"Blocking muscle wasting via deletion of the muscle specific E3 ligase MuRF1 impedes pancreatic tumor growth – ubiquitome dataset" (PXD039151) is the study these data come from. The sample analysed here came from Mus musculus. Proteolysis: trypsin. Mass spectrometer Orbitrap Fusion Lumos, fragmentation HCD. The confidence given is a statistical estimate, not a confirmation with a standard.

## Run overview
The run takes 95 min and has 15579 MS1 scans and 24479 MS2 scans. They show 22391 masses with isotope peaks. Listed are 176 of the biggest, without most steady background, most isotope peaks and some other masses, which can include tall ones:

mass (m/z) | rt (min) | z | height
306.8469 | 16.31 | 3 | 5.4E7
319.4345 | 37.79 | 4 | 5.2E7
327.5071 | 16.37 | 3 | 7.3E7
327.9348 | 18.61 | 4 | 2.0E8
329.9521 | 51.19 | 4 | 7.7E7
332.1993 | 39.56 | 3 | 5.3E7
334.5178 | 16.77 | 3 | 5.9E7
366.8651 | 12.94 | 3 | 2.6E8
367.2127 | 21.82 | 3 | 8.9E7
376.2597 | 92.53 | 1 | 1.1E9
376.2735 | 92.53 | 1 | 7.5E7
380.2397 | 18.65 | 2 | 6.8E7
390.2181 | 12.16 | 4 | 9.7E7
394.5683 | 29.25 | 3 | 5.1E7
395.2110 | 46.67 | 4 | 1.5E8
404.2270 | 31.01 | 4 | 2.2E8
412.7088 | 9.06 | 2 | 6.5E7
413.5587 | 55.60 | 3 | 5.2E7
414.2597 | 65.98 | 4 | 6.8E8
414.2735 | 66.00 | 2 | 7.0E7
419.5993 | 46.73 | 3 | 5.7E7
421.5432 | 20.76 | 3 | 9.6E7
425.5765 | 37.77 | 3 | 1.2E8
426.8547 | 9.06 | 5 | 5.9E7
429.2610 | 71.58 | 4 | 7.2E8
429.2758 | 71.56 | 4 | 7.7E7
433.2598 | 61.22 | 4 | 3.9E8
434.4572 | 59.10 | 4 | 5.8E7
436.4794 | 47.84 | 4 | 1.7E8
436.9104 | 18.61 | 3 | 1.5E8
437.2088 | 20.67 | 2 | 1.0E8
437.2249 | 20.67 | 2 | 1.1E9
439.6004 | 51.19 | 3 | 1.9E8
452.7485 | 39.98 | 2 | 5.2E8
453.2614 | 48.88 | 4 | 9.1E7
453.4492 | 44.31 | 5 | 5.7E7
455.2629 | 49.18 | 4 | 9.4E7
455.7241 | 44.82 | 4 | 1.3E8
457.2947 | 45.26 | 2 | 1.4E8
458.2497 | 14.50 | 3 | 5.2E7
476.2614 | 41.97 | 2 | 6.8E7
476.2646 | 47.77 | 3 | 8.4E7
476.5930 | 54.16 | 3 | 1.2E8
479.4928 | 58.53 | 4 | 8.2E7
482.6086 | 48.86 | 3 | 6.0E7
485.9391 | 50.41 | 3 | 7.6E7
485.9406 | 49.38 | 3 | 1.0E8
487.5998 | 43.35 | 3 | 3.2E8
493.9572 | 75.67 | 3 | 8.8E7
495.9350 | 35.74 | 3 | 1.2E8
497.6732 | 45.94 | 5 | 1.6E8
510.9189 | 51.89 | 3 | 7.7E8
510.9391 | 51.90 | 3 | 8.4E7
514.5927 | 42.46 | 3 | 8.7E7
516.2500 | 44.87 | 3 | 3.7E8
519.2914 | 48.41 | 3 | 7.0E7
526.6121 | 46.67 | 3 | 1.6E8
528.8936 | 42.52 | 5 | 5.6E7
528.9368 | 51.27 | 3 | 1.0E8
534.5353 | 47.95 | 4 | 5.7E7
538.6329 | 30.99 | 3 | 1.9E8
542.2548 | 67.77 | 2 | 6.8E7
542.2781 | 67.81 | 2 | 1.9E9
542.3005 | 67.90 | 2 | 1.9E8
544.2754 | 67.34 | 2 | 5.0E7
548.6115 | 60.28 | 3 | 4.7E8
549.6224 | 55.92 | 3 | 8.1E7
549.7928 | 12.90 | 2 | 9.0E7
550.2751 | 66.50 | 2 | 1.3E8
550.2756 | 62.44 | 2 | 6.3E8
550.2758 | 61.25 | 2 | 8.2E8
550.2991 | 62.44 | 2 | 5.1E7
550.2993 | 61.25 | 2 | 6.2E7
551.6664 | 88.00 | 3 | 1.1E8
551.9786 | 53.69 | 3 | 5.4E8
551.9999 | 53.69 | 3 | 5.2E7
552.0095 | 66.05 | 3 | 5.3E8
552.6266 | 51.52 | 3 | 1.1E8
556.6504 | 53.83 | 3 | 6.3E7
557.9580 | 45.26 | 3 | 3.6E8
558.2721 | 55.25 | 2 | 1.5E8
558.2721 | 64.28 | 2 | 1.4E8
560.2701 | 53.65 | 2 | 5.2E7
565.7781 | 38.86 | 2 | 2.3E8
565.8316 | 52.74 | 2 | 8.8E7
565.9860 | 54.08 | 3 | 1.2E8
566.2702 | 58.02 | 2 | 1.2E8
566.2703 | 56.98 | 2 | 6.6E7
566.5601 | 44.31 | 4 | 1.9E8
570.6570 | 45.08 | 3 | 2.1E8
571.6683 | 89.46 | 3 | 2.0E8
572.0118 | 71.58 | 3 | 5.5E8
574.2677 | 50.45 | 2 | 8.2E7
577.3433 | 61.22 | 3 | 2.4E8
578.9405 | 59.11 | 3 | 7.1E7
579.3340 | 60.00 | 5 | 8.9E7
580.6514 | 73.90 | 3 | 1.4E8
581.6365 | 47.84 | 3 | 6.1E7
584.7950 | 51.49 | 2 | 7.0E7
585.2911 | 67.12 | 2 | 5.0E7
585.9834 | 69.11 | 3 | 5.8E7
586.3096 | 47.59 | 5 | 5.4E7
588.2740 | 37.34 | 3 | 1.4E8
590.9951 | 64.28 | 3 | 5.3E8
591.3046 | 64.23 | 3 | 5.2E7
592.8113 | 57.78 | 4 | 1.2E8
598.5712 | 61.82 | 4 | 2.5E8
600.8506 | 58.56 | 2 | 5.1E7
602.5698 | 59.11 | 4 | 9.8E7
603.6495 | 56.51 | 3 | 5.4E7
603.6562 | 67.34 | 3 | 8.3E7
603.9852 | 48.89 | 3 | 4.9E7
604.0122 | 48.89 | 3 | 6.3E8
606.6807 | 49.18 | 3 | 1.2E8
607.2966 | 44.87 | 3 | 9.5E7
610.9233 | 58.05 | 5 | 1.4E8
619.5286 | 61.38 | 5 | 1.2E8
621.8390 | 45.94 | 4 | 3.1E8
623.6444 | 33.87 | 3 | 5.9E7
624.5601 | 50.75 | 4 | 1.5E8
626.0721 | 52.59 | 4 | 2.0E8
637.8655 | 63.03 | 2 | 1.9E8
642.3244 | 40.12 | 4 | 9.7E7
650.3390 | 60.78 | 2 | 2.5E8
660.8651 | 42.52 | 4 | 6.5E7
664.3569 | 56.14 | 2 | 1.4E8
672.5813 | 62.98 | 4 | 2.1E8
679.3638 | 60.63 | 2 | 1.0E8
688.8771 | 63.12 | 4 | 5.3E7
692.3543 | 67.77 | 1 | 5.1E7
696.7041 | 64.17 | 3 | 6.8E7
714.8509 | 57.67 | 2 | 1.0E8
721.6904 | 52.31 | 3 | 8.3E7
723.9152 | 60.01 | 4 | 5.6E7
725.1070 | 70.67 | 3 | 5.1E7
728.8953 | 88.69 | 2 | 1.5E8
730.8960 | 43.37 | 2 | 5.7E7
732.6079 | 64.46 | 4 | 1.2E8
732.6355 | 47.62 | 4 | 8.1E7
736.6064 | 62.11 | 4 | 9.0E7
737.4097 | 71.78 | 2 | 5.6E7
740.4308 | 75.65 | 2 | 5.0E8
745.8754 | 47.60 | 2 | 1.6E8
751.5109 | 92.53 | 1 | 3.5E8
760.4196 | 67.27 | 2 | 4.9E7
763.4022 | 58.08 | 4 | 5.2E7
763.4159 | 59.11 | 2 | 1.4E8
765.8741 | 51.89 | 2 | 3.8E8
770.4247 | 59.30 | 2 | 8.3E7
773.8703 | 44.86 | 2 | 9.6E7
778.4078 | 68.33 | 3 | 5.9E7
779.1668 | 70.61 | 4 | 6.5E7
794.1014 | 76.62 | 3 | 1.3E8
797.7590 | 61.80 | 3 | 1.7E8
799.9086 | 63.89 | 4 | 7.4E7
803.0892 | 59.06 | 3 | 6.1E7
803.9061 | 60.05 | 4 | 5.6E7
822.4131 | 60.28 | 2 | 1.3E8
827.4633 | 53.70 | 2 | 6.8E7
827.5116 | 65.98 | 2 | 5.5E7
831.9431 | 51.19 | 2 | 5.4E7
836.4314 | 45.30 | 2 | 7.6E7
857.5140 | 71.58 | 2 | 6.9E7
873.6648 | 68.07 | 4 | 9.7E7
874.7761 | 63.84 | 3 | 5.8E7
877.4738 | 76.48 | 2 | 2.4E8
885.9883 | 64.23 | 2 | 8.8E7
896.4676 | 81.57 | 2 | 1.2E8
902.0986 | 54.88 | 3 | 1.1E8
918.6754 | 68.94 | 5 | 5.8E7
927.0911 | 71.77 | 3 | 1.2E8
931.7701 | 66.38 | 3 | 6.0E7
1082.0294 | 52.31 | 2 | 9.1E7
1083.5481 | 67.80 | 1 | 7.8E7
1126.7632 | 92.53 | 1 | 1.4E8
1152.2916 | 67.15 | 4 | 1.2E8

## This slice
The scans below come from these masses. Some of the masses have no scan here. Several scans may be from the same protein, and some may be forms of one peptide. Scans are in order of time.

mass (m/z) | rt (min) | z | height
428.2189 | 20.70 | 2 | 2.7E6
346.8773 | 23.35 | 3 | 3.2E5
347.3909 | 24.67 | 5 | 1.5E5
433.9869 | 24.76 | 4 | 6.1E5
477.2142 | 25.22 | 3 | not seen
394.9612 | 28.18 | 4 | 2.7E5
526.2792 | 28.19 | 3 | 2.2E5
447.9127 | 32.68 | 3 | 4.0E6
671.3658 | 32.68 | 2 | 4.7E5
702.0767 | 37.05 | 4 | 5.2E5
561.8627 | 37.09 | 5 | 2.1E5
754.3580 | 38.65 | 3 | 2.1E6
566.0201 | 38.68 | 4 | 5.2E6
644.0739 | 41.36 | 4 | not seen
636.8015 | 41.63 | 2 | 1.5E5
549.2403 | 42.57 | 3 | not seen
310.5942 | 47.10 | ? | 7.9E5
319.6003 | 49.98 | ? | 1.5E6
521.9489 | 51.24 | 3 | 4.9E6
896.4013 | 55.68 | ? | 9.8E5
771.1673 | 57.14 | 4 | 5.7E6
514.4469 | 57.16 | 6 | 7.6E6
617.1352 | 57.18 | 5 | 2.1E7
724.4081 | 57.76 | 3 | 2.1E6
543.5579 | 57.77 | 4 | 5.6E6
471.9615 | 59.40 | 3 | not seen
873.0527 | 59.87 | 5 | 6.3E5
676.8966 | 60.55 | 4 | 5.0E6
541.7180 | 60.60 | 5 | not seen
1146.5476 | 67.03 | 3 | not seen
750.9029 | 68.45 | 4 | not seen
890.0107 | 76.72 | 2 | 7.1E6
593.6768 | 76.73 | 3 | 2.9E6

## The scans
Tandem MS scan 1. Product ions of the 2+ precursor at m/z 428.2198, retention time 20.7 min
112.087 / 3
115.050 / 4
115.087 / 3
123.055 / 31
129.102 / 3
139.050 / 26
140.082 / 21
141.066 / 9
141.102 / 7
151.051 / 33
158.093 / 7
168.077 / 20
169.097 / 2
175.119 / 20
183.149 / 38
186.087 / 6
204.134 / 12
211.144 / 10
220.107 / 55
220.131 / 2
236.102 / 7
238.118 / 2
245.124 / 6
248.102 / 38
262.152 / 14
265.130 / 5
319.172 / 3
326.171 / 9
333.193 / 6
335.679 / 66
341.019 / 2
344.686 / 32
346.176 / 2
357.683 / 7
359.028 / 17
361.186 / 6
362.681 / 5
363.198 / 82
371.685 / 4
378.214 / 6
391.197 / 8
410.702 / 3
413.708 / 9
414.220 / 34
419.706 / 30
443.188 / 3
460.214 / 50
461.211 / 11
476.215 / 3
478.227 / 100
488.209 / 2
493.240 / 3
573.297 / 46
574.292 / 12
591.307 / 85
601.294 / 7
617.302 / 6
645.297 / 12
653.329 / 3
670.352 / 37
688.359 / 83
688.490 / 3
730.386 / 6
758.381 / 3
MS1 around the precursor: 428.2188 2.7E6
What each peak is: no assignments
Top hit: unknown

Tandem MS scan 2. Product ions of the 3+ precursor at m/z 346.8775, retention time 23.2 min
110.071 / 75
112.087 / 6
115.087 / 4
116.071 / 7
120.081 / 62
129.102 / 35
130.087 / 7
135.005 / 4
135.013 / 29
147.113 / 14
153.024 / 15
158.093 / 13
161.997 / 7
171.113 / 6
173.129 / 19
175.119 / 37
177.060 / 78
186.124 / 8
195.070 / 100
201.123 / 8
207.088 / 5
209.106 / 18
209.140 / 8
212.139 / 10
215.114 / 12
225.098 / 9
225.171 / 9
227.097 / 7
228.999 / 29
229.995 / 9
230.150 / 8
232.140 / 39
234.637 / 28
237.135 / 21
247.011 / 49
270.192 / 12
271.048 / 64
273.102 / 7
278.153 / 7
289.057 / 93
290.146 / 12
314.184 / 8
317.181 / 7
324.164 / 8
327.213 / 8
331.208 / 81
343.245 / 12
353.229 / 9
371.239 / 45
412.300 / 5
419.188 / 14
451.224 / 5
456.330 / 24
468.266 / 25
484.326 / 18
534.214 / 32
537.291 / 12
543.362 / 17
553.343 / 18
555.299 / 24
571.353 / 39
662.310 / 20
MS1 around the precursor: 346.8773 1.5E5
What each peak is: 175.119 (y(1) +R), 232.140 (y(2) +G), 331.208 (y(3) +V), 468.266 (y(4) +H), 234.637 (y(4) 2+), 555.299 (y(5) +S), 278.153 (y(5) 2+), 270.192 (b(2) +RI), 371.239 (b(3) +T), 186.124 (b(3) 2+), 484.326 (b(4) +I), 571.353 (b(5) +S), 158.093 (y(1)-NH3), 215.114 (y(2)-NH3), 314.184 (y(3)-NH3), 537.291 (y(5)-H2O), 353.229 (b(3)-H2O), 553.343 (b(5)-H2O), 343.245 (a(3)), 456.330 (a(4)), 543.362 (a(5)), 324.164 (internal SHV), 110.071 (imm(H)), 112.087 (imm(R-NH3))
Top hit: RITISHVGR
Estimated probability: 0.99
Lower-ranked matches: n/a
Protein: Myosin-binding protein C, fast-type (Mybpc2, Q5XKE0)

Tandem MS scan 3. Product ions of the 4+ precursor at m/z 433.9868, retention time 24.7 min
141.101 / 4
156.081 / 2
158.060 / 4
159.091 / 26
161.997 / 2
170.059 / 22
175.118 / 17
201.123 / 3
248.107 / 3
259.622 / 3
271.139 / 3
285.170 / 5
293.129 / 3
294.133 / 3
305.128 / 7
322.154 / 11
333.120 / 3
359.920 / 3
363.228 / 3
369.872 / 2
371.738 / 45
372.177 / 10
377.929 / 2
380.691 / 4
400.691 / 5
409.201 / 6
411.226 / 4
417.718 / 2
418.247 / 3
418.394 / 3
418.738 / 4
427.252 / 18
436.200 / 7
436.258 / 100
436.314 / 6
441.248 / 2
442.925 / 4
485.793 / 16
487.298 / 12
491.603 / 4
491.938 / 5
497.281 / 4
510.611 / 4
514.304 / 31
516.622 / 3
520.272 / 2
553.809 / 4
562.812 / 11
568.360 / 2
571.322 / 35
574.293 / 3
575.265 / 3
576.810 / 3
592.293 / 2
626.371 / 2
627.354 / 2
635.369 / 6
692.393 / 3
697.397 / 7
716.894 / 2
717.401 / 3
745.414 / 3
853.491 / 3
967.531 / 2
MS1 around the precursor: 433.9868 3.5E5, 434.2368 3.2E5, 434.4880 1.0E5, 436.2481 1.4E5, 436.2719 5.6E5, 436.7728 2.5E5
What each peak is: 175.118 (y(1) +R), 487.298 (y(4) +PSK), 371.738 (y(6) 2+ +VR), 436.258 (y(7) 2+ +E), 485.793 (y(8) 2+ +V), 514.304 (y(9) 2+ +G), 571.322 (y(10) 2+ +N), 692.393 (y(11) 2+ +K(gg)), 592.293 (b(3) +WYK(gg)), 520.272 (b(12) 3+), 626.371 (y(5)-NH3), 363.228 (y(6)-NH3 2+), 853.491 (y(7)-H2O), 427.252 (y(7)-H2O 2+), 562.812 (y(10)-NH3 2+), 575.265 (b(3)-NH3), 322.154 (a(2)), 271.139 (internal NGV), 159.091 (imm(W))
Top hit: WYK(gg)NGVEVRPSKR
Estimated probability: 0.99
Lower-ranked matches: n/a
Protein: Myosin-binding protein C, fast-type (Mybpc2, Q5XKE0)

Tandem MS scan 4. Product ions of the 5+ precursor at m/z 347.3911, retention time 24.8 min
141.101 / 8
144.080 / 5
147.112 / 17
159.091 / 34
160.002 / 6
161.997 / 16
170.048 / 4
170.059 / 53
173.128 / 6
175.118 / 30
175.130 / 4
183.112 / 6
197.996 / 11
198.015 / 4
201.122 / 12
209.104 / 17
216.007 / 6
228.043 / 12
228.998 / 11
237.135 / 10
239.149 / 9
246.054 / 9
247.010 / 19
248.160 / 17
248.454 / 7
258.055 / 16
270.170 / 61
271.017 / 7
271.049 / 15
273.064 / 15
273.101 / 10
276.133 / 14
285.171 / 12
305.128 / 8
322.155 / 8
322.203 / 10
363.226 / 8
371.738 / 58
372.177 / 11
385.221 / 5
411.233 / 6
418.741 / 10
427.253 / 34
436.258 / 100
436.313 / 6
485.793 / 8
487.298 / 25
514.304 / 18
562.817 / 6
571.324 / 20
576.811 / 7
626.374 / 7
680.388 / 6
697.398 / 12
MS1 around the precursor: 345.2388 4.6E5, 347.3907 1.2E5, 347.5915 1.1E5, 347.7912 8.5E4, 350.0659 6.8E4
The same neutral mass as scan 3, in a different charge state and at about the same time. The peaks in common include scan 3's y(1), y(4), y(6) 2+, y(7) 2+, y(8) 2+, y(9) 2+ and y(10) 2+.
What each peak is: 175.118 (y(1) +R), 487.298 (y(4) +PSK), 322.203 (y(5) 2+ +R), 371.738 (y(6) 2+ +V), 248.160 (y(6) 3+), 436.258 (y(7) 2+ +E), 485.793 (y(8) 2+ +V), 514.304 (y(9) 2+ +G), 571.324 (y(10) 2+ +N), 626.374 (y(5)-NH3), 363.226 (y(6)-NH3 2+), 427.253 (y(7)-H2O 2+), 562.817 (y(10)-NH3 2+), 322.155 (a(2)), 385.221 (internal EVR), 159.091 (imm(W))
Top hit: WYK(gg)NGVEVRPSKR
Estimated probability: 0.99
Lower-ranked matches: n/a
Protein: Myosin-binding protein C, fast-type (Mybpc2, Q5XKE0)

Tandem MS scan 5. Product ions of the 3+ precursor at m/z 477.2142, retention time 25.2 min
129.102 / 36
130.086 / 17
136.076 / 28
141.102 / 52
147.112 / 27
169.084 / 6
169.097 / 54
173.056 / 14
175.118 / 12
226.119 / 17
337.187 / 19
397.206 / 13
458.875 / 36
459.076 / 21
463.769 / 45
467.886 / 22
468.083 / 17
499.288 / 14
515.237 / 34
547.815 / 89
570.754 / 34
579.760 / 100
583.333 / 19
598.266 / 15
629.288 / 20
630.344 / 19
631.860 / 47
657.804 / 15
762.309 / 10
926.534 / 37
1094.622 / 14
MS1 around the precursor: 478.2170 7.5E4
What each peak is: 147.112 (y(1) +K), 397.206 (y(3) +SY), 515.237 (y(8) 2+), 579.760 (y(9) 2+ +E), 629.288 (y(10) 2+ +V), 657.804 (y(11) 2+ +G), 173.056 (b(2) +DG), 129.102 (y(1)-H2O), 130.086 (y(1)-NH3), 570.754 (y(9)-H2O 2+), 136.076 (imm(Y))
Top hit: DGVEMTREDSYK
Estimated probability: 0.99
Lower-ranked matches: n/a
Protein: Myosin-binding protein C, fast-type (Mybpc2, Q5XKE0)

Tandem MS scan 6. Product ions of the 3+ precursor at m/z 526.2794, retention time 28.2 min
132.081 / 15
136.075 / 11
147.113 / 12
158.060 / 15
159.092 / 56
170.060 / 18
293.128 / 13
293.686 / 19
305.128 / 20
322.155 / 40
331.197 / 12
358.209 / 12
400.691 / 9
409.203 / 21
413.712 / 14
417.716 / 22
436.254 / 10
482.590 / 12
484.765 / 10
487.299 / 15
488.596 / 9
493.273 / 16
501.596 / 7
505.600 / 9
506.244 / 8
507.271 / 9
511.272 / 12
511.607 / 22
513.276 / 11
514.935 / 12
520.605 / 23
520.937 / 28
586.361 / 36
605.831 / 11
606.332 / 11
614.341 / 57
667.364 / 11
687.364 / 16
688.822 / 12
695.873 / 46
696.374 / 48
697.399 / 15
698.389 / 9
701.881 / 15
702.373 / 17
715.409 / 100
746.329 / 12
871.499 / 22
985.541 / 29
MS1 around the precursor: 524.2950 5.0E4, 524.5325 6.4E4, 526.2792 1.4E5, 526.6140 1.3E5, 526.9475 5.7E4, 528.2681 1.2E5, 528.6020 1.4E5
Compared with scan 3, the neutral mass is about 156.10 Da lighter. Shifted by that mass, divided by the ion's charge: scan 3's y(4) to 331.197 (y(3) here), y(6) 2+ to 293.686 (y(5) 2+ here), y(7) 2+ to 358.209 (y(6) 2+ here), y(9) 2+ to 436.254 (y(8) 2+ here), y(10) 2+ to 493.273 (y(9) 2+ here).
What each peak is: 147.113 (y(1) +K), 331.197 (y(3) +PS), 487.299 (y(4) +R), 586.361 (y(5) +V), 293.686 (y(5) 2+), 715.409 (y(6) +E), 358.209 (y(6) 2+), 871.499 (y(8) +GV), 436.254 (y(8) 2+), 985.541 (y(9) +N), 493.273 (y(9) 2+), 614.341 (y(10) 2+ +K(gg)), 695.873 (y(11) 2+ +Y), 697.399 (y(6)-H2O), 698.389 (y(6)-NH3), 484.765 (y(9)-NH3 2+), 605.831 (y(10)-NH3 2+), 687.364 (y(11)-NH3 2+), 746.329 (b(5)-NH3), 322.155 (a(2)), 520.605 (prec-NH3 3+), 513.276 (internal K(gg)NGV), 136.075 (imm(Y)), 159.092 (imm(W)), 520.937 (prec-NH3 3+ isotope), 606.332 (y(10)-NH3 2+ isotope), 696.374 (y(11) 2+ isotope)
Top hit: WYK(gg)NGVEVRPSK
Estimated probability: 0.99
Lower-ranked matches: n/a
Protein: Myosin-binding protein C, fast-type (Mybpc2, Q5XKE0)

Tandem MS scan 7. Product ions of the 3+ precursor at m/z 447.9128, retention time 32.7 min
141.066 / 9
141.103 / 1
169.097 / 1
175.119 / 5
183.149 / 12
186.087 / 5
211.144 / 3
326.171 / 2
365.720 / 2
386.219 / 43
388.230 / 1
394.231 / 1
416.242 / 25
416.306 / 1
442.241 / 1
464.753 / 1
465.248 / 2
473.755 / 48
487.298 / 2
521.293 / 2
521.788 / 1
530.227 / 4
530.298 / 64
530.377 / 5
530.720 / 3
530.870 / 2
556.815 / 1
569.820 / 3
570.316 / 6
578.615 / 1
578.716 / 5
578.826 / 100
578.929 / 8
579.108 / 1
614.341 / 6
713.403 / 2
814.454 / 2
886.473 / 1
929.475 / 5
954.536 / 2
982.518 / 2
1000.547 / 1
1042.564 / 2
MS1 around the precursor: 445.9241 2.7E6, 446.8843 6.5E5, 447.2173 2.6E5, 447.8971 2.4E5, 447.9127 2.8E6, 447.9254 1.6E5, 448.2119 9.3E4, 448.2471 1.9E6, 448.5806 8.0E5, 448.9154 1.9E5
What each peak is: 175.119 (y(1) +R), 388.230 (y(3) +NV), 487.298 (y(4) +V), 365.720 (y(6) 2+ +SR), 416.242 (y(7) 2+ +T), 473.755 (y(8) 2+ +D), 530.298 (y(9) 2+ +L), 578.826 (y(10) 2+ +P), 386.219 (y(10) 3+), 614.341 (y(11) 2+ +A), 186.087 (b(3) +GGA), 713.403 (y(6)-NH3), 814.454 (y(7)-NH3), 929.475 (y(8)-NH3), 464.753 (y(8)-H2O 2+), 465.248 (y(8)-NH3 2+), 1042.564 (y(9)-NH3), 521.293 (y(9)-H2O 2+), 521.788 (y(9)-NH3 2+), 569.820 (y(10)-H2O 2+), 570.316 (y(10)-NH3 2+), 442.241 (prec-NH3 3+), 141.103 (internal AP-CO), 169.097 (internal AP), 183.149 (internal PL-CO), 211.144 (internal PL), 326.171 (internal PLD)
Top hit: GGAPLDTSRVNVR
Estimated probability: 0.99
Lower-ranked matches: n/a
Protein: Myosin-binding protein C, fast-type (Mybpc2, Q5XKE0)

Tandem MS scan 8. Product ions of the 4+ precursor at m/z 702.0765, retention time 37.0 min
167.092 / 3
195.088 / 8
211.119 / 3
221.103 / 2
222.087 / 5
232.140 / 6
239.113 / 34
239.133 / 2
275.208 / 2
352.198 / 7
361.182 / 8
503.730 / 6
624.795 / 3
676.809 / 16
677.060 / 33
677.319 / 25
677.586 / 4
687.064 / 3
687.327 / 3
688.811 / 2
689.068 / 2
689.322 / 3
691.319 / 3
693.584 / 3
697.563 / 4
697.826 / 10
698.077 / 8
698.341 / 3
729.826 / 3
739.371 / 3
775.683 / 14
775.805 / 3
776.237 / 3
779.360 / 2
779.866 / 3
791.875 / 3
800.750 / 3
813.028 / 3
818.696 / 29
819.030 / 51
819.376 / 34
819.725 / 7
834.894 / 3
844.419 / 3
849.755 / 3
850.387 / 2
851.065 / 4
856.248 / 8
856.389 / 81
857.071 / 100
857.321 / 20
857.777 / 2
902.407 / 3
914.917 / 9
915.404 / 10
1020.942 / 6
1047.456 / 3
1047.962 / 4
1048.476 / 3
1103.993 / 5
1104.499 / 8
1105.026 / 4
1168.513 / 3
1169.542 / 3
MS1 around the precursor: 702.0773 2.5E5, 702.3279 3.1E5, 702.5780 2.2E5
What each peak is: 232.140 (y(2) +GR), 361.182 (y(3) +E), 503.730 (y(9) 2+), 624.795 (y(11) 2+ +IE), 834.894 (y(15) 2+), 914.917 (y(16) 2+ +C(cam)), 1020.942 (y(18) 2+ +PD), 775.683 (y(20) 3+ +QR), 818.696 (y(21) 3+ +E), 856.389 (y(22) 3+ +I), 676.809 (y(23) 4+ +H), 239.113 (b(2) +TH), 352.198 (b(3) +I), 729.826 (b(12) 2+), 779.360 (b(13) 2+ +V), 902.407 (y(8)-NH3), 221.103 (b(2)-H2O), 211.119 (a(2)), 697.563 (prec-H2O 4+), 697.826 (prec-NH3 4+), 677.060 (y(23) 4+ isotope), 698.077 (prec-NH3 4+ isotope), 779.866 (b(13) 2+ isotope), 819.030 (y(21) 3+ isotope)
Top hit: THIEQRPDC(cam)SSFVIESAERSDEGR
Estimated probability: 0.90
Lower-ranked matches: n/a
Protein: Myosin-binding protein C, fast-type (Mybpc2, Q5XKE0)

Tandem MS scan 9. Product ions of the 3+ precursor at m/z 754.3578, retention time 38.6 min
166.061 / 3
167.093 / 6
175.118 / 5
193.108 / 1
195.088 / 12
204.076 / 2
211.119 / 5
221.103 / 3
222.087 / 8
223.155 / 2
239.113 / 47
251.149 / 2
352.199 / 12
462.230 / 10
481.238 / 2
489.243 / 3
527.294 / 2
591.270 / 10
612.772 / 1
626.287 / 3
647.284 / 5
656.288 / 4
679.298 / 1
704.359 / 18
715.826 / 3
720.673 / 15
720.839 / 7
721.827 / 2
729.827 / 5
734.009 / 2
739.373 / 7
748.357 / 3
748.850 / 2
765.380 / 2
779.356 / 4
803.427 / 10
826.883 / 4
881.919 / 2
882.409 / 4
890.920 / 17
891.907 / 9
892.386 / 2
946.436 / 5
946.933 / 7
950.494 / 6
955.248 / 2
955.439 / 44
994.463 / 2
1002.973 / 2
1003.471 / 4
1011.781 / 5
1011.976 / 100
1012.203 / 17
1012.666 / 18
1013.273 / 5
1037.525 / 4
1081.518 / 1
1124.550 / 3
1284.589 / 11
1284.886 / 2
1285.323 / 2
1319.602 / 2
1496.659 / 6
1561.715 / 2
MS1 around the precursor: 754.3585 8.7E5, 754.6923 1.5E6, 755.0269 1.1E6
Compared with scan 8, this peptide measures about 544.23 Da lighter. Shared peaks include scan 8's b(2), b(3), b(12) 2+ and b(13) 2+.
What each peak is: 175.118 (y(1) +R), 462.230 (y(4) +SAE), 591.270 (y(5) +E), 704.359 (y(6) +I), 803.427 (y(7) +V), 950.494 (y(8) +F), 1037.525 (y(9) +S), 1124.550 (y(10) +S), 1284.589 (y(11) +C(cam)), 1496.659 (y(13) +PD), 748.850 (y(13) 2+), 826.883 (y(14) 2+ +R), 890.920 (y(15) 2+ +Q), 955.439 (y(16) 2+ +E), 1011.976 (y(17) 2+ +I), 720.673 (y(18) 3+ +H), 239.113 (b(2) +TH), 352.199 (b(3) +I), 481.238 (b(4) +E), 489.243 (b(8) 2+), 612.772 (b(10) 2+ +C(cam)S), 656.288 (b(11) 2+ +S), 729.827 (b(12) 2+ +F), 779.356 (b(13) 2+ +V), 881.919 (y(15)-H2O 2+), 882.409 (y(15)-NH3 2+), 946.436 (y(16)-H2O 2+), 946.933 (y(16)-NH3 2+), 1002.973 (y(17)-H2O 2+), 1003.471 (y(17)-NH3 2+), 221.103 (b(2)-H2O), 647.284 (b(11)-H2O 2+), 891.907 (b(15)-NH3 2+), 211.119 (a(2)), 748.357 (prec-H2O 3+), 223.155 (internal HI-CO), 251.149 (internal HI), 527.294 (internal IEQR)
Top hit: THIEQRPDC(cam)SSFVIESAER
Estimated probability: 0.99
Lower-ranked matches: n/a
Protein: Myosin-binding protein C, fast-type (Mybpc2, Q5XKE0)

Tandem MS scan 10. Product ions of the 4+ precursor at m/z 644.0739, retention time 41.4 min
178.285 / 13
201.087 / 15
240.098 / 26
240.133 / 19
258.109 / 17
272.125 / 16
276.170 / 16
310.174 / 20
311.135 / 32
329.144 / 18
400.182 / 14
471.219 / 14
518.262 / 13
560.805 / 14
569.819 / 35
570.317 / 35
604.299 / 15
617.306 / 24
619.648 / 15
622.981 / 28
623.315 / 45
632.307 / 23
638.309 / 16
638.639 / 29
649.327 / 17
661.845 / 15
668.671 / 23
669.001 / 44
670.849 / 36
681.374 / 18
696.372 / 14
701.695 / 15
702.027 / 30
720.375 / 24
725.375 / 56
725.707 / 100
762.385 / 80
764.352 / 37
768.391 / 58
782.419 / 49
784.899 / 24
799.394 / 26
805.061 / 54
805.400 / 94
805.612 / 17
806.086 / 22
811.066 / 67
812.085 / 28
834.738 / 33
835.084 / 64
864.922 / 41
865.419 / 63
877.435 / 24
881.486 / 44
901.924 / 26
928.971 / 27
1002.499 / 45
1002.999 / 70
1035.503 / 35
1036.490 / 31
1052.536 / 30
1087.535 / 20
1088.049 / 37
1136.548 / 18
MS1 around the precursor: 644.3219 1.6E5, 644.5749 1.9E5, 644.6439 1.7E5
What each peak is: 310.174 (y(2) +YK), 681.374 (y(5) +GKW), 782.419 (y(6) +T), 881.486 (y(7) +V), 569.819 (y(9) 2+ +EK), 670.849 (y(11) 2+ +SD), 720.375 (y(12) 2+ +V), 784.899 (y(13) 2+ +E), 864.922 (y(14) 2+ +C(cam)), 928.971 (y(15) 2+ +K), 619.648 (y(15) 3+), 1002.499 (y(16) 2+ +F), 668.671 (y(16) 3+), 701.695 (y(17) 3+ +V), 1087.535 (y(18) 2+ +A), 725.375 (y(18) 3+), 811.066 (y(20) 3+ +EQ), 834.738 (y(21) 3+ +A), 272.125 (b(3) +AAE), 400.182 (b(4) +Q), 471.219 (b(5) +A), 617.306 (b(11) 2+), 560.805 (y(9)-H2O 2+), 661.845 (y(11)-H2O 2+), 311.135 (internal AEQ-H2O), 329.144 (internal AEQ), 570.317 (y(9) 2+ isotope), 669.001 (y(16) 3+ isotope), 702.027 (y(17) 3+ isotope), 725.707 (y(18) 3+ isotope), 865.419 (y(14) 2+ isotope), 1002.999 (y(16) 2+ isotope)
Top hit: AAEQAVFKC(cam)EVSDEKVTGKWYK
Estimated probability: 0.99
Lower-ranked matches: n/a
Protein: Myosin-binding protein C, fast-type (Mybpc2, Q5XKE0)

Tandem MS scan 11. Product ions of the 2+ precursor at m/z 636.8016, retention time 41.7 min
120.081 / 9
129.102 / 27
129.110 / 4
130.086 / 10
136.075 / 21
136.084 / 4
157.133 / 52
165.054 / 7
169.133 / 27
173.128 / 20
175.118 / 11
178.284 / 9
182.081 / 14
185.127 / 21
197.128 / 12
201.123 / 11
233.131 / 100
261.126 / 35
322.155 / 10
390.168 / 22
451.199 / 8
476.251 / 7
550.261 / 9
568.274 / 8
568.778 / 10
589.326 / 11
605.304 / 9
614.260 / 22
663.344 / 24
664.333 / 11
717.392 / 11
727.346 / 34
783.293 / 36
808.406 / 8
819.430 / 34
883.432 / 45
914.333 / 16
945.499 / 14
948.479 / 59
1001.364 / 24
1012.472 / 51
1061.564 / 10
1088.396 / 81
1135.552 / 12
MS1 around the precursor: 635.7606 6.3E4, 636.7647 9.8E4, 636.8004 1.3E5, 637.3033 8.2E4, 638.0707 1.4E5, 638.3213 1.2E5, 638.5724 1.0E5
What each peak is: 175.118 (y(1) +R), 322.155 (y(2) +M(ox)), 451.199 (y(3) +E), 614.260 (y(4) +Y), 727.346 (y(5) +L), 883.432 (y(7) +GV), 1012.472 (y(8) +E), 261.126 (b(2) +M(ox)I), 390.168 (b(3) +E), 550.261 (y(4)-CH4SO), 663.344 (y(5)-CH4SO), 808.406 (y(6)-H2O), 819.430 (y(7)-CH4SO), 948.479 (y(8)-CH4SO), 1061.564 (y(9)-CH4SO), 197.128 (b(2)-CH4SO), 233.131 (a(2)), 136.075 (imm(Y))
Top hit: M(ox)IEGVLYEM(ox)R
Estimated probability: 0.99
Lower-ranked matches: n/a
Protein: Myosin-binding protein C, fast-type (Mybpc2, Q5XKE0)

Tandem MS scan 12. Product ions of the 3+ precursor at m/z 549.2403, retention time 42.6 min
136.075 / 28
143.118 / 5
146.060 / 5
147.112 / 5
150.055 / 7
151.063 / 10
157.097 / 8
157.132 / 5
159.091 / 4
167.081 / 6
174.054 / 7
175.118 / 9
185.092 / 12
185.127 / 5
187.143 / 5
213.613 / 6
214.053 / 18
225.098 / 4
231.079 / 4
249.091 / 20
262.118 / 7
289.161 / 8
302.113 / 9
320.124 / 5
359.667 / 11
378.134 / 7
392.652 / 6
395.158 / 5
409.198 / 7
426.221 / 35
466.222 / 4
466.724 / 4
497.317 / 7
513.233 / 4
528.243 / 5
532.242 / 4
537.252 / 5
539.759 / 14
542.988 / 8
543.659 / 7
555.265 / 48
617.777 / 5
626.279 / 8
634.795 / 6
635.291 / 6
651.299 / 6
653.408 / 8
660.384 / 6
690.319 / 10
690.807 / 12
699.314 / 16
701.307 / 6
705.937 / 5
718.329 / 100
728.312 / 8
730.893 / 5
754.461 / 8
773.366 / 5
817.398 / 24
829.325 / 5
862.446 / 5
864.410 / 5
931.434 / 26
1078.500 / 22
What each peak is: 175.118 (y(1) +R), 289.161 (y(2) +N), 426.221 (y(3) +H), 213.613 (y(3) 2+), 555.265 (y(4) +E), 718.329 (y(5) +Y), 359.667 (y(5) 2+), 817.398 (y(6) +V), 409.198 (y(6) 2+), 931.434 (y(7) +N), 466.222 (y(7) 2+), 1078.500 (y(8) +F), 539.759 (y(8) 2+), 634.795 (y(9) 2+ +W(kyn)), 699.314 (y(10) 2+ +E), 249.091 (b(2) +TM(ox)), 378.134 (b(3) +E), 829.325 (b(6) +W(kyn)FN), 537.252 (y(4)-H2O), 701.307 (y(5)-NH3), 626.279 (y(9)-NH3 2+), 690.319 (y(10)-H2O 2+), 690.807 (y(10)-NH3 2+), 185.092 (b(2)-CH4SO), 231.079 (b(2)-H2O), 262.118 (internal FN), 302.113 (internal EW(kyn)-H2O), 320.124 (internal EW(kyn)), 136.075 (imm(Y)), 159.091 (imm(W)), 466.724 (y(7) 2+ isotope), 635.291 (y(9) 2+ isotope)
Top hit: TM(ox)EW(kyn)FNVYEHNR
Estimated probability: 0.90
Lower-ranked matches: n/a
Protein: Myosin-binding protein C, fast-type (Mybpc2, Q5XKE0)

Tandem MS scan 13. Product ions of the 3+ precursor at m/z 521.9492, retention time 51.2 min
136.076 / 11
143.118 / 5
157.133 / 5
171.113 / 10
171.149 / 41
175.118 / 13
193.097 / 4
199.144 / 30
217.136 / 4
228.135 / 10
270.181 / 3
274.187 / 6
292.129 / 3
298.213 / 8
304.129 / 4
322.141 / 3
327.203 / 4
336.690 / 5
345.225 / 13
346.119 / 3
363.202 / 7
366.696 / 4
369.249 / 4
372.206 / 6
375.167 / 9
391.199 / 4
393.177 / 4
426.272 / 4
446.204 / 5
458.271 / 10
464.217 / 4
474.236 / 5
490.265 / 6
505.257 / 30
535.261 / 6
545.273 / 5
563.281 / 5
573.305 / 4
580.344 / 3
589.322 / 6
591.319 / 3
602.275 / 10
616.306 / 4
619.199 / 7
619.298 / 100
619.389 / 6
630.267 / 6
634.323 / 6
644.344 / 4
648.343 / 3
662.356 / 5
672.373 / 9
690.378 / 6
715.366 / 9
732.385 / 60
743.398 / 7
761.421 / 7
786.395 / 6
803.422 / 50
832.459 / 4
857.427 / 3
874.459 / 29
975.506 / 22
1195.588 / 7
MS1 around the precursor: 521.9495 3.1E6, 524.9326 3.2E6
What each peak is: 175.118 (y(1) +R), 274.187 (y(2) +V), 345.225 (y(3) +A), 505.257 (y(4) +C(cam)), 619.298 (y(5) +N), 732.385 (y(6) +L), 366.696 (y(6) 2+), 803.422 (y(7) +A), 874.459 (y(8) +A), 975.506 (y(9) +T), 1195.588 (y(11) +GY), 199.144 (b(2) +VV), 298.213 (b(3) +V), 369.249 (b(4) +A), 426.272 (b(5) +G), 690.378 (b(7) +YT), 761.421 (b(8) +A), 832.459 (b(9) +A), 602.275 (y(5)-NH3), 786.395 (y(7)-NH3), 857.427 (y(8)-NH3), 672.373 (b(7)-H2O), 171.149 (a(2)), 143.118 (internal VA-CO), 171.113 (internal VA), 228.135 (internal LN), 270.181 (internal VVA), 292.129 (internal AGY), 304.129 (internal GYT-H2O), 322.141 (internal GYT), 327.203 (internal VVAG), 346.119 (internal NC(cam)A), 391.199 (internal VAGY), 393.177 (internal AGYT), 136.076 (imm(Y))
Top hit: VVVAGYTAALNC(cam)AVR
Estimated probability: 0.99
Lower-ranked matches: n/a
Protein: Myosin-binding protein C, fast-type (Mybpc2, Q5XKE0)

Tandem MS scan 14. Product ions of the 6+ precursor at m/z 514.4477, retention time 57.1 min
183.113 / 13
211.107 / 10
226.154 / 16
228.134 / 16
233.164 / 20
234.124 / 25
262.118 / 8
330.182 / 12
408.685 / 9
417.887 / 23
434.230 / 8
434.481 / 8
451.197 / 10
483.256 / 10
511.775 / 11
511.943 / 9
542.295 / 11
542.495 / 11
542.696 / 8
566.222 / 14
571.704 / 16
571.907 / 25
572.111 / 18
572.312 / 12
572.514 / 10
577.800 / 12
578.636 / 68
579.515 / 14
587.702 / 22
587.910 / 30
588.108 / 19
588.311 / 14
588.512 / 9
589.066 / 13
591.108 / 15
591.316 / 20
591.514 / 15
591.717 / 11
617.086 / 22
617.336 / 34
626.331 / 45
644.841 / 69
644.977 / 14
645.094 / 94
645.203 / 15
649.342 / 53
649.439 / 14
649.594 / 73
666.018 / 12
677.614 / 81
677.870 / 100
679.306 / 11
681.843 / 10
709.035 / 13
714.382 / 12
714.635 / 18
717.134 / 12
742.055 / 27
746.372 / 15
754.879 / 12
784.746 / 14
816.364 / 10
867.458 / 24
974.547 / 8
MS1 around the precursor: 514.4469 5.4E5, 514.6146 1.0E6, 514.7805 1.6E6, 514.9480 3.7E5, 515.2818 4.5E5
What each peak is: 451.197 (y(4)), 566.222 (y(5) +D), 679.306 (y(6) +L), 816.364 (y(7) +H), 408.685 (y(7) 2+), 577.800 (y(10) 2+ +PKI), 626.331 (y(11) 2+ +P), 417.887 (y(11) 3+), 754.879 (y(13) 2+ +QE), 867.458 (y(15) 2+ +PK), 578.636 (y(15) 3+), 666.018 (y(17) 3+ +YV), 709.035 (y(18) 3+ +E), 742.055 (y(19) 3+ +V), 784.746 (y(20) 3+ +K), 228.134 (b(2) +LN), 617.336 (b(5) +FLE), 681.843 (y(12)-H2O 2+), 746.372 (y(13)-NH3 2+), 211.107 (b(2)-NH3), 483.256 (internal PKQE)
Top hit: LNFLEIKVEYVPKQEPPKIHLDC(cam)SGK
Estimated probability: 0.99
Lower-ranked matches: n/a
Protein: Myosin-binding protein C, fast-type (Mybpc2, Q5XKE0)

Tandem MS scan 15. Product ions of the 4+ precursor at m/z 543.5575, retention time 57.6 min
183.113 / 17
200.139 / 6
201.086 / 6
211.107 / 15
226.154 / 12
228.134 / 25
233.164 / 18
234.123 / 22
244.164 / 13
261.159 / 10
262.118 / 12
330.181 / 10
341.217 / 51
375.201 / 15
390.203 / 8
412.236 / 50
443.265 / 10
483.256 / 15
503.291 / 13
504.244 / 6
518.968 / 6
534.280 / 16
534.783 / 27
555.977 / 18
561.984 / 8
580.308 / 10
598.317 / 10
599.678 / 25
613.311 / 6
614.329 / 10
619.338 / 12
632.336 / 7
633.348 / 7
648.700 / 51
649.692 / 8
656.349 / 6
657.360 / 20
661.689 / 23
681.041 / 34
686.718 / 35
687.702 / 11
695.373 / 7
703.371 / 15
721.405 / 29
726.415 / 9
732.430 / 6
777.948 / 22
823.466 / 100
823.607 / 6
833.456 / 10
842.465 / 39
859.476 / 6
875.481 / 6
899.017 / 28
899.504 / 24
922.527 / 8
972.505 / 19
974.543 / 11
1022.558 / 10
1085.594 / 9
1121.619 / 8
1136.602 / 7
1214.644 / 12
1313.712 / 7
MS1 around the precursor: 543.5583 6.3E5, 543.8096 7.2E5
What each peak is: 244.164 (y(2) +PK), 341.217 (y(3) +P), 598.317 (y(5) +QE), 726.415 (y(6) +K), 823.466 (y(7) +P), 412.236 (y(7) 2+), 922.527 (y(8) +V), 1085.594 (y(9) +Y), 1214.644 (y(10) +E), 1313.712 (y(11) +V), 657.360 (y(11) 2+), 721.405 (y(12) 2+ +K), 777.948 (y(13) 2+ +I), 518.968 (y(13) 3+), 842.465 (y(14) 2+ +E), 561.984 (y(14) 3+), 899.017 (y(15) 2+ +L), 599.678 (y(15) 3+), 648.700 (y(16) 3+ +F), 686.718 (y(17) 3+ +N), 228.134 (b(2) +LN), 375.201 (b(3) +F), 226.154 (y(2)-H2O), 580.308 (y(5)-H2O), 534.783 (y(9)-NH3 2+), 833.456 (y(14)-H2O 2+), 211.107 (b(2)-NH3), 200.139 (a(2)), 233.164 (internal FL-CO), 234.123 (internal NF-CO), 261.159 (internal FL), 262.118 (internal NF), 390.203 (internal FLE), 483.256 (internal PKQE), 504.244 (internal NFLE)
Top hit: LNFLEIKVEYVPKQEPPK
Estimated probability: 0.99
Lower-ranked matches: n/a
Protein: Myosin-binding protein C, fast-type (Mybpc2, Q5XKE0)

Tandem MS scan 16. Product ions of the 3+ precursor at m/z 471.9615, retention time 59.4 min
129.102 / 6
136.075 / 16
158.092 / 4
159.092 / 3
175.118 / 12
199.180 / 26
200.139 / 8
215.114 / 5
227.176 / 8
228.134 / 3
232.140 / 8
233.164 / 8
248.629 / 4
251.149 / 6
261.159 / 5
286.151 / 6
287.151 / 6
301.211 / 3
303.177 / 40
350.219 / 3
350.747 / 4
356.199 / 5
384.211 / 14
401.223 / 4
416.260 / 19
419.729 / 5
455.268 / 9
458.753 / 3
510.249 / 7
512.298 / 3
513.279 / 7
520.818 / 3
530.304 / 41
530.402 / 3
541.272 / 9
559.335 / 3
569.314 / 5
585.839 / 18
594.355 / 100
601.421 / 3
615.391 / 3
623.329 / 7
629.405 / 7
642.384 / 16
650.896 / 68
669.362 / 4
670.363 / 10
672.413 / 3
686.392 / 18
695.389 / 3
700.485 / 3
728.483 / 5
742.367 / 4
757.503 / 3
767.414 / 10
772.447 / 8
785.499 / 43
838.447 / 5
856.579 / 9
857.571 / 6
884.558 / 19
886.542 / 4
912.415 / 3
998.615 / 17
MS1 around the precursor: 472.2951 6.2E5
What each peak is: 175.118 (y(1) +R), 232.140 (y(2) +G), 303.177 (y(3) +A), 416.260 (y(4) +I), 530.304 (y(5) +N), 686.392 (y(7) +GV), 520.818 (y(10) 2+ +RVV), 594.355 (y(11) 2+ +F), 650.896 (y(12) 2+ +L), 227.176 (b(2) +IL), 629.405 (b(5) +FRV), 728.483 (b(6) +V), 785.499 (b(7) +G), 884.558 (b(8) +V), 998.615 (b(9) +N), 158.092 (y(1)-NH3), 215.114 (y(2)-NH3), 286.151 (y(3)-NH3), 513.279 (y(5)-NH3), 669.362 (y(7)-NH3), 512.298 (y(10)-NH3 2+), 585.839 (y(11)-NH3 2+), 642.384 (y(12)-NH3 2+), 199.180 (a(2)), 601.421 (a(5)), 700.485 (a(6)), 757.503 (a(7)), 856.579 (a(8)), 200.139 (internal NI-CO), 228.134 (internal NI), 233.164 (internal LF-CO), 261.159 (internal LF)
Top hit: ILFRVVGVNIAGR
Estimated probability: 0.99
Lower-ranked matches: n/a
Protein: Myosin-binding protein C, fast-type (Mybpc2, Q5XKE0)

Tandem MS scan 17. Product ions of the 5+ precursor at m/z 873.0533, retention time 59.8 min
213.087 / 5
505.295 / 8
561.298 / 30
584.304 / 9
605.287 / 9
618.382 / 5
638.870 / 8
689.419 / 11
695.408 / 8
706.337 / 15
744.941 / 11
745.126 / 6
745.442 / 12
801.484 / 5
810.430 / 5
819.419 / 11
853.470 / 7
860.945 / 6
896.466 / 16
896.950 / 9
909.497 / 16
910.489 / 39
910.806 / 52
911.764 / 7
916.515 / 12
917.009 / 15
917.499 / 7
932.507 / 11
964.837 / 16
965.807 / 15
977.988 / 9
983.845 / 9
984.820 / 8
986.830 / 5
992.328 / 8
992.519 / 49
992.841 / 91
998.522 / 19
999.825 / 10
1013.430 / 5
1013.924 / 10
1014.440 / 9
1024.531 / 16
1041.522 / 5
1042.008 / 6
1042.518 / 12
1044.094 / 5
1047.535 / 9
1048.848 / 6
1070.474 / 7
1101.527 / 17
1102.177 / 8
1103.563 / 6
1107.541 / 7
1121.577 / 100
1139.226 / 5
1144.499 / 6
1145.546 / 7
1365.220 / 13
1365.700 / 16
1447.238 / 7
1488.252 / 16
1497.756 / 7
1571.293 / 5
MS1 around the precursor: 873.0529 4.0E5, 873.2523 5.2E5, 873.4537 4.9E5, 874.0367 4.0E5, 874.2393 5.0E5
What each peak is: 505.295 (y(5)), 618.382 (y(6) +L), 689.419 (y(7) +A), 909.497 (y(9) +GY), 1024.531 (y(10) +D), 1121.577 (y(11) +P), 561.298 (y(11) 2+), 638.870 (b(11) 2+), 695.408 (b(12) 2+ +L), 744.941 (b(13) 2+ +V), 801.484 (b(14) 2+ +I), 916.515 (b(16) 2+ +DD), 1044.094 (b(18) 2+ +VR), 1365.220 (b(24) 2+), 910.489 (b(24) 3+), 964.837 (b(25) 3+ +Y), 998.522 (b(26) 3+ +T), 1047.535 (b(27) 3+ +F), 1103.563 (y(11)-H2O), 1488.252 (b(26)-H2O 2+), 745.442 (b(13) 2+ isotope), 917.009 (b(16) 2+ isotope)
Top hit: ITISHVGRFHKLVIDDVRPEDEGDYTFVPDGYALSLSAK via the M+1 peak
Estimated probability: 0.90
Lower-ranked matches: n/a
Protein: Myosin-binding protein C, fast-type (Mybpc2, Q5XKE0)

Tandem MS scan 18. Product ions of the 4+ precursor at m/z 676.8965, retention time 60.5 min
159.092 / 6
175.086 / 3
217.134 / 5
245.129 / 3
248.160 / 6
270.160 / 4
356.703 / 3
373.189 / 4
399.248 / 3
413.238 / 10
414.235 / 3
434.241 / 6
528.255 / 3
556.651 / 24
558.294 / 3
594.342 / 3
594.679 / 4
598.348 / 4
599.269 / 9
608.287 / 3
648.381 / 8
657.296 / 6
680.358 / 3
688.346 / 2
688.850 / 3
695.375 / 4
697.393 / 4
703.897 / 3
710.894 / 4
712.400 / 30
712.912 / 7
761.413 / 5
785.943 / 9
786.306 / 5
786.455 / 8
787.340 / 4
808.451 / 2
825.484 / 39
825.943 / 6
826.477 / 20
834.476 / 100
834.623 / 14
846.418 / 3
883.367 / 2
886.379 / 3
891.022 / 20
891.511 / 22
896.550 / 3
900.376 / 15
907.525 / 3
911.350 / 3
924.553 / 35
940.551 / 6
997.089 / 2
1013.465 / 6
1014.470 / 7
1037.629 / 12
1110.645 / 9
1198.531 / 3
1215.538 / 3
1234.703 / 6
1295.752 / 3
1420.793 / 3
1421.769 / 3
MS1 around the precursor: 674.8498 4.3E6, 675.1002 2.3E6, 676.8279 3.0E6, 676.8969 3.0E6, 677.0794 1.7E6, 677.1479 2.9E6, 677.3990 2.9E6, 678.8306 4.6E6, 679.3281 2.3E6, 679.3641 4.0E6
What each peak is: 248.160 (y(2) +TK), 434.241 (y(3) +W), 1110.645 (y(9)), 1295.752 (y(11) +GK), 648.381 (y(11) 2+), 785.943 (y(13) 2+ +FQ), 834.476 (y(14) 2+ +P), 556.651 (y(14) 3+), 891.022 (y(15) 2+ +I), 594.342 (y(15) 3+), 940.551 (y(16) 2+ +V), 997.089 (y(17) 2+ +L), 826.477 (y(22) 3+), 414.235 (b(4)), 598.348 (b(6) +AL), 712.400 (b(7) +N), 356.703 (b(7) 2+), 825.484 (b(8) +L), 413.238 (b(8) 2+), 924.553 (b(9) +V), 1037.629 (b(10) +I), 703.897 (y(12)-NH3 2+), 825.943 (y(14)-NH3 2+), 695.375 (b(7)-NH3), 808.451 (b(8)-NH3), 907.525 (b(9)-NH3), 896.550 (a(9)), 217.134 (internal PF-CO), 245.129 (internal PF), 373.189 (internal PFQ), 159.092 (imm(W)), 594.679 (y(15) 3+ isotope)
Top hit: KVGEALNLVIPFQGKPRPQVVWTK
Estimated probability: 0.99
Lower-ranked matches: n/a
Protein: Myosin-binding protein C, fast-type (Mybpc2, Q5XKE0)

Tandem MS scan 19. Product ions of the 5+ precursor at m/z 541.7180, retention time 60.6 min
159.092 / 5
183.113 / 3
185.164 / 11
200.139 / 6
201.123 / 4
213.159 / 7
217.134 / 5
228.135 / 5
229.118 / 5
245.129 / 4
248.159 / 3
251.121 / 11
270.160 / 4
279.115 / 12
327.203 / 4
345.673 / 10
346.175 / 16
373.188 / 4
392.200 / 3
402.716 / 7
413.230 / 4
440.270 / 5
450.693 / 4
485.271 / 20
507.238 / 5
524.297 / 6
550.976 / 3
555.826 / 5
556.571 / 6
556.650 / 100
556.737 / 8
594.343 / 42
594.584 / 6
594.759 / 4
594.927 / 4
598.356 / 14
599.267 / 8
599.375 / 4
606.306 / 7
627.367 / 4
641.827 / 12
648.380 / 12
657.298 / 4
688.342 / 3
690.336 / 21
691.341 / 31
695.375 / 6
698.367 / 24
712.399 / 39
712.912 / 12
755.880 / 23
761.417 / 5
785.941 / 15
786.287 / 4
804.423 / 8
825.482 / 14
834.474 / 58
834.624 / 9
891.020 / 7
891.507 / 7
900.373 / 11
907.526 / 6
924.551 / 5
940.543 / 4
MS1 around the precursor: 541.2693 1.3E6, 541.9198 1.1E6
The same neutral mass as scan 18, at another charge and at about the same time. The peaks in common include that scan's y(2), y(11) 2+, y(13) 2+, y(14) 2+, y(14) 3+, y(15) 2+, y(15) 3+ and y(16) 2+.
What each peak is: 248.159 (y(2) +TK), 555.826 (y(9) 2+), 648.380 (y(11) 2+ +GK), 785.941 (y(13) 2+ +FQ), 524.297 (y(13) 3+), 834.474 (y(14) 2+ +P), 556.650 (y(14) 3+), 891.020 (y(15) 2+ +I), 594.343 (y(15) 3+), 940.543 (y(16) 2+ +V), 627.367 (y(16) 3+), 485.271 (b(5)), 598.356 (b(6) +L), 712.399 (b(7) +N), 825.482 (b(8) +L), 924.551 (b(9) +V), 695.375 (b(7)-NH3), 907.526 (b(9)-NH3), 185.164 (internal LV-CO), 200.139 (internal LN-CO), 213.159 (internal LV), 217.134 (internal PF-CO), 228.135 (internal LN), 245.129 (internal PF), 327.203 (internal NLV), 373.188 (internal PFQ), 159.092 (imm(W))
Top hit: KVGEALNLVIPFQGKPRPQVVWTK
Estimated probability: 0.90
Lower-ranked matches: n/a
Protein: Myosin-binding protein C, fast-type (Mybpc2, Q5XKE0)

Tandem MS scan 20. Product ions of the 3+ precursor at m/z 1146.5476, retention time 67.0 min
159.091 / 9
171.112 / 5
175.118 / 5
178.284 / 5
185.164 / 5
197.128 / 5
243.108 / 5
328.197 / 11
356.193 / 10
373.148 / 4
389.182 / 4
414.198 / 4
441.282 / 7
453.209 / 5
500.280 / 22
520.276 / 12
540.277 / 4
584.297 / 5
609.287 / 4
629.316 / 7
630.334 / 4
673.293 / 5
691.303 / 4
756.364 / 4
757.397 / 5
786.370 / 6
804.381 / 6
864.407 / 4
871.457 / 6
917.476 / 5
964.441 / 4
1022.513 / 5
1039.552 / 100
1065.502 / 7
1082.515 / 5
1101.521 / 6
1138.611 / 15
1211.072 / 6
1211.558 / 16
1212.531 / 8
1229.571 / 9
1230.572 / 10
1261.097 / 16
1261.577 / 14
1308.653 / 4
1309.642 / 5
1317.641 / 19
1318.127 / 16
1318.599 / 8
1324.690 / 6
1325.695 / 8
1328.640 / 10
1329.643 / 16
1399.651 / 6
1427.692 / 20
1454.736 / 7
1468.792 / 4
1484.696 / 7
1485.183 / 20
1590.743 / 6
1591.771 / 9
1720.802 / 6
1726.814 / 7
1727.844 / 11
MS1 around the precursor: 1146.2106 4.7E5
What each peak is: no assignments
Top hit: unassigned

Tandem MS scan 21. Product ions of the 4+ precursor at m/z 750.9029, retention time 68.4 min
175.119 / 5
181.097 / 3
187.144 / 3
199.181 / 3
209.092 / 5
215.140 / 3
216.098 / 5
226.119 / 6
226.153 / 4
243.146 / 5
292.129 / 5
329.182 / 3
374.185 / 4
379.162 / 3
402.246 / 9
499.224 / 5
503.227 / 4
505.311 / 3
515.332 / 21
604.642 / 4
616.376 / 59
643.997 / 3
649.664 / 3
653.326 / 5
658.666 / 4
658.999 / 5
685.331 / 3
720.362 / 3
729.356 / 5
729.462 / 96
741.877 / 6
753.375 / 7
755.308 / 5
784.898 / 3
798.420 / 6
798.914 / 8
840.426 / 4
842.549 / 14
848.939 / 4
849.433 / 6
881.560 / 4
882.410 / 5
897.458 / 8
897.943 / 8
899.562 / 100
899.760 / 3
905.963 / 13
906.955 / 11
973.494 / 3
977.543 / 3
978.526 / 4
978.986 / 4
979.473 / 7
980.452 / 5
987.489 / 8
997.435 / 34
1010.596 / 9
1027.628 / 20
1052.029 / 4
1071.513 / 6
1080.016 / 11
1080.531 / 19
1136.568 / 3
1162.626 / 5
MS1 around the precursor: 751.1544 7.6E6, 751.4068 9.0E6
What each peak is: 175.119 (y(1) +R), 402.246 (y(3) +NI), 515.332 (y(4) +L), 616.376 (y(5) +T), 729.462 (y(6) +L), 842.549 (y(7) +I), 899.562 (y(8) +G), 1027.628 (y(9) +Q), 243.146 (b(2) +NK), 374.185 (b(3) +M), 503.227 (b(4) +E), 753.375 (b(6) +IH), 882.410 (b(7) +E), 997.435 (b(8) +D), 499.224 (b(8) 2+), 685.331 (b(11) 2+ +PKF), 741.877 (b(12) 2+ +L), 798.420 (b(13) 2+ +I), 848.939 (b(14) 2+ +T), 905.963 (b(15) 2+ +N), 987.489 (b(16) 2+ +Y), 658.666 (b(16) 3+), 1080.016 (b(18) 2+ +QG), 720.362 (b(18) 3+), 1136.568 (b(19) 2+ +I), 881.560 (y(8)-H2O), 1010.596 (y(9)-NH3), 505.311 (y(9)-H2O 2+), 226.119 (b(2)-NH3), 840.426 (b(14)-NH3 2+), 897.458 (b(15)-NH3 2+), 978.986 (b(16)-NH3 2+), 1071.513 (b(18)-NH3 2+), 187.144 (internal IT-CO), 215.140 (internal IT), 216.098 (internal TN), 226.153 (internal PK), 292.129 (internal YQ), 329.182 (internal ITN), 379.162 (internal TNY), 658.999 (b(16) 3+ isotope), 798.914 (b(13) 2+ isotope), 849.433 (b(14) 2+ isotope)
Top hit: NKMEIHEDPKFLITNYQGILTLNIR
Estimated probability: 0.99
Lower-ranked matches: n/a
Protein: Myosin-binding protein C, fast-type (Mybpc2, Q5XKE0)

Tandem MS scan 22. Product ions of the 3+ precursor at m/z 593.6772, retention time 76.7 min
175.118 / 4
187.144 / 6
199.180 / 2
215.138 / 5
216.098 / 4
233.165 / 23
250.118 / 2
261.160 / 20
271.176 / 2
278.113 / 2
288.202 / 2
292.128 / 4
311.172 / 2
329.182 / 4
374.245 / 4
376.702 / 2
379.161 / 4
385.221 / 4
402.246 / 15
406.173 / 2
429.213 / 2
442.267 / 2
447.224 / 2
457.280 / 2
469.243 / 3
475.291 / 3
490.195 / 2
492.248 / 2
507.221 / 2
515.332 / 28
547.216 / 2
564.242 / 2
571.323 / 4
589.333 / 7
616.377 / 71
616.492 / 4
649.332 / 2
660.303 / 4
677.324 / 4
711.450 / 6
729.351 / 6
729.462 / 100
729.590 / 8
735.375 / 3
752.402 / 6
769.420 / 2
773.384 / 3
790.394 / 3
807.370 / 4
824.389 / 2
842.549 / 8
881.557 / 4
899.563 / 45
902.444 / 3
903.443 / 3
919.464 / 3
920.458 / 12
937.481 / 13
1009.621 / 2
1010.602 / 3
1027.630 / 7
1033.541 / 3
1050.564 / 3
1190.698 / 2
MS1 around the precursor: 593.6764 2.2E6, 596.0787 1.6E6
Against scan 21, this peptide measures about 1221.57 Da lighter. The peaks in common include scan 21's y(1), y(3), y(4), y(5), y(6), y(7), y(8) and y(9).
What each peak is: 175.118 (y(1) +R), 288.202 (y(2) +I), 402.246 (y(3) +N), 515.332 (y(4) +L), 616.377 (y(5) +T), 729.462 (y(6) +L), 842.549 (y(7) +I), 899.563 (y(8) +G), 1027.630 (y(9) +Q), 1190.698 (y(10) +Y), 261.160 (b(2) +FL), 374.245 (b(3) +I), 475.291 (b(4) +T), 589.333 (b(5) +N), 752.402 (b(6) +Y), 937.481 (b(8) +QG), 1050.564 (b(9) +I), 271.176 (y(2)-NH3), 385.221 (y(3)-NH3), 711.450 (y(6)-H2O), 881.557 (y(8)-H2O), 1009.621 (y(9)-H2O), 1010.602 (y(9)-NH3), 457.280 (b(4)-H2O), 571.323 (b(5)-H2O), 735.375 (b(6)-NH3), 919.464 (b(8)-H2O), 920.458 (b(8)-NH3), 1033.541 (b(9)-NH3), 233.165 (a(2)), 187.144 (internal IT-CO), 215.138 (internal IT), 216.098 (internal TN), 250.118 (internal NY-CO), 278.113 (internal NY), 292.128 (internal YQ), 311.172 (internal ITN-H2O), 329.182 (internal ITN), 379.161 (internal TNY), 406.173 (internal NYQ), 442.267 (internal LITN), 492.248 (internal ITNY), 507.221 (internal TNYQ)
Top hit: FLITNYQGILTLNIR
Estimated probability: 0.99
Lower-ranked matches: n/a
Protein: Myosin-binding protein C, fast-type (Mybpc2, Q5XKE0)

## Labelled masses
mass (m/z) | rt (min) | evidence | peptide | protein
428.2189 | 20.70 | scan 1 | not assigned | -
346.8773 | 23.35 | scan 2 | RITISHVGR | Mybpc2
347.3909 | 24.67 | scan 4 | WYK(gg)NGVEVRPSKR | Mybpc2
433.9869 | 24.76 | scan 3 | WYK(gg)NGVEVRPSKR | Mybpc2
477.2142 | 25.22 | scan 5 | DGVEMTREDSYK | Mybpc2
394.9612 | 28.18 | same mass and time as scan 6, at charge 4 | WYK(gg)NGVEVRPSK | Mybpc2
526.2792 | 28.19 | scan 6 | WYK(gg)NGVEVRPSK | Mybpc2
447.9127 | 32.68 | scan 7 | GGAPLDTSRVNVR | Mybpc2
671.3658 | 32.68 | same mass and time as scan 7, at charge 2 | GGAPLDTSRVNVR | Mybpc2
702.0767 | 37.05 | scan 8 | THIEQRPDC(cam)SSFVIESAERSDEGR | Mybpc2
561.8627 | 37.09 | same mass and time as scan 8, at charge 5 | THIEQRPDC(cam)SSFVIESAERSDEGR | Mybpc2
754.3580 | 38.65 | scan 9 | THIEQRPDC(cam)SSFVIESAER | Mybpc2
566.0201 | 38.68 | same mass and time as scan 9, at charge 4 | THIEQRPDC(cam)SSFVIESAER | Mybpc2
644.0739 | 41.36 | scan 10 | AAEQAVFKC(cam)EVSDEKVTGKWYK | Mybpc2
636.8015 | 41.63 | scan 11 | M(ox)IEGVLYEM(ox)R | Mybpc2
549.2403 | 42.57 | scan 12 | TM(ox)EW(kyn)FNVYEHNR | Mybpc2
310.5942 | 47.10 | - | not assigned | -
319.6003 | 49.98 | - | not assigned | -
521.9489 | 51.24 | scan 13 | VVVAGYTAALNC(cam)AVR | Mybpc2
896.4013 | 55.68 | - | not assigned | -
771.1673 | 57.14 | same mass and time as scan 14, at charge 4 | LNFLEIKVEYVPKQEPPKIHLDC(cam)SGK | Mybpc2
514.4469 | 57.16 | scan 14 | LNFLEIKVEYVPKQEPPKIHLDC(cam)SGK | Mybpc2
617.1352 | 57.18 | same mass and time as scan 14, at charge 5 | LNFLEIKVEYVPKQEPPKIHLDC(cam)SGK | Mybpc2
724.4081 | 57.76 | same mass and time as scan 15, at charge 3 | LNFLEIKVEYVPKQEPPK | Mybpc2
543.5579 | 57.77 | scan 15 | LNFLEIKVEYVPKQEPPK | Mybpc2
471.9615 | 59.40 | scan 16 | ILFRVVGVNIAGR | Mybpc2
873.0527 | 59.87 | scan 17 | ITISHVGRFHKLVIDDVRPEDEGDYTFVPDGYALSLSAK via the M+1 peak | Mybpc2
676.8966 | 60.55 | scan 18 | KVGEALNLVIPFQGKPRPQVVWTK | Mybpc2
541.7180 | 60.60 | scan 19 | KVGEALNLVIPFQGKPRPQVVWTK | Mybpc2
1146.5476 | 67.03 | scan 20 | not assigned | -
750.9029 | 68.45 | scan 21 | NKMEIHEDPKFLITNYQGILTLNIR | Mybpc2
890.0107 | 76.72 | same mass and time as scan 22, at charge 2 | FLITNYQGILTLNIR | Mybpc2
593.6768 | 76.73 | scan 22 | FLITNYQGILTLNIR | Mybpc2

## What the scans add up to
- Scans 2, 3, 4, 5, 6, 7, 8, 9, 10, 11, 12, 13, 14, 15, 16, 17, 18, 19, 21 and 22: 18 peptides of Myosin-binding protein C, fast-type (Mybpc2, Q5XKE0). These scans cover residues 376-387, 447-543, 587-610, 698-707, 802-814, 848-884, 971-982, 1053-1067 and 1079-1103 of its 1136 residues.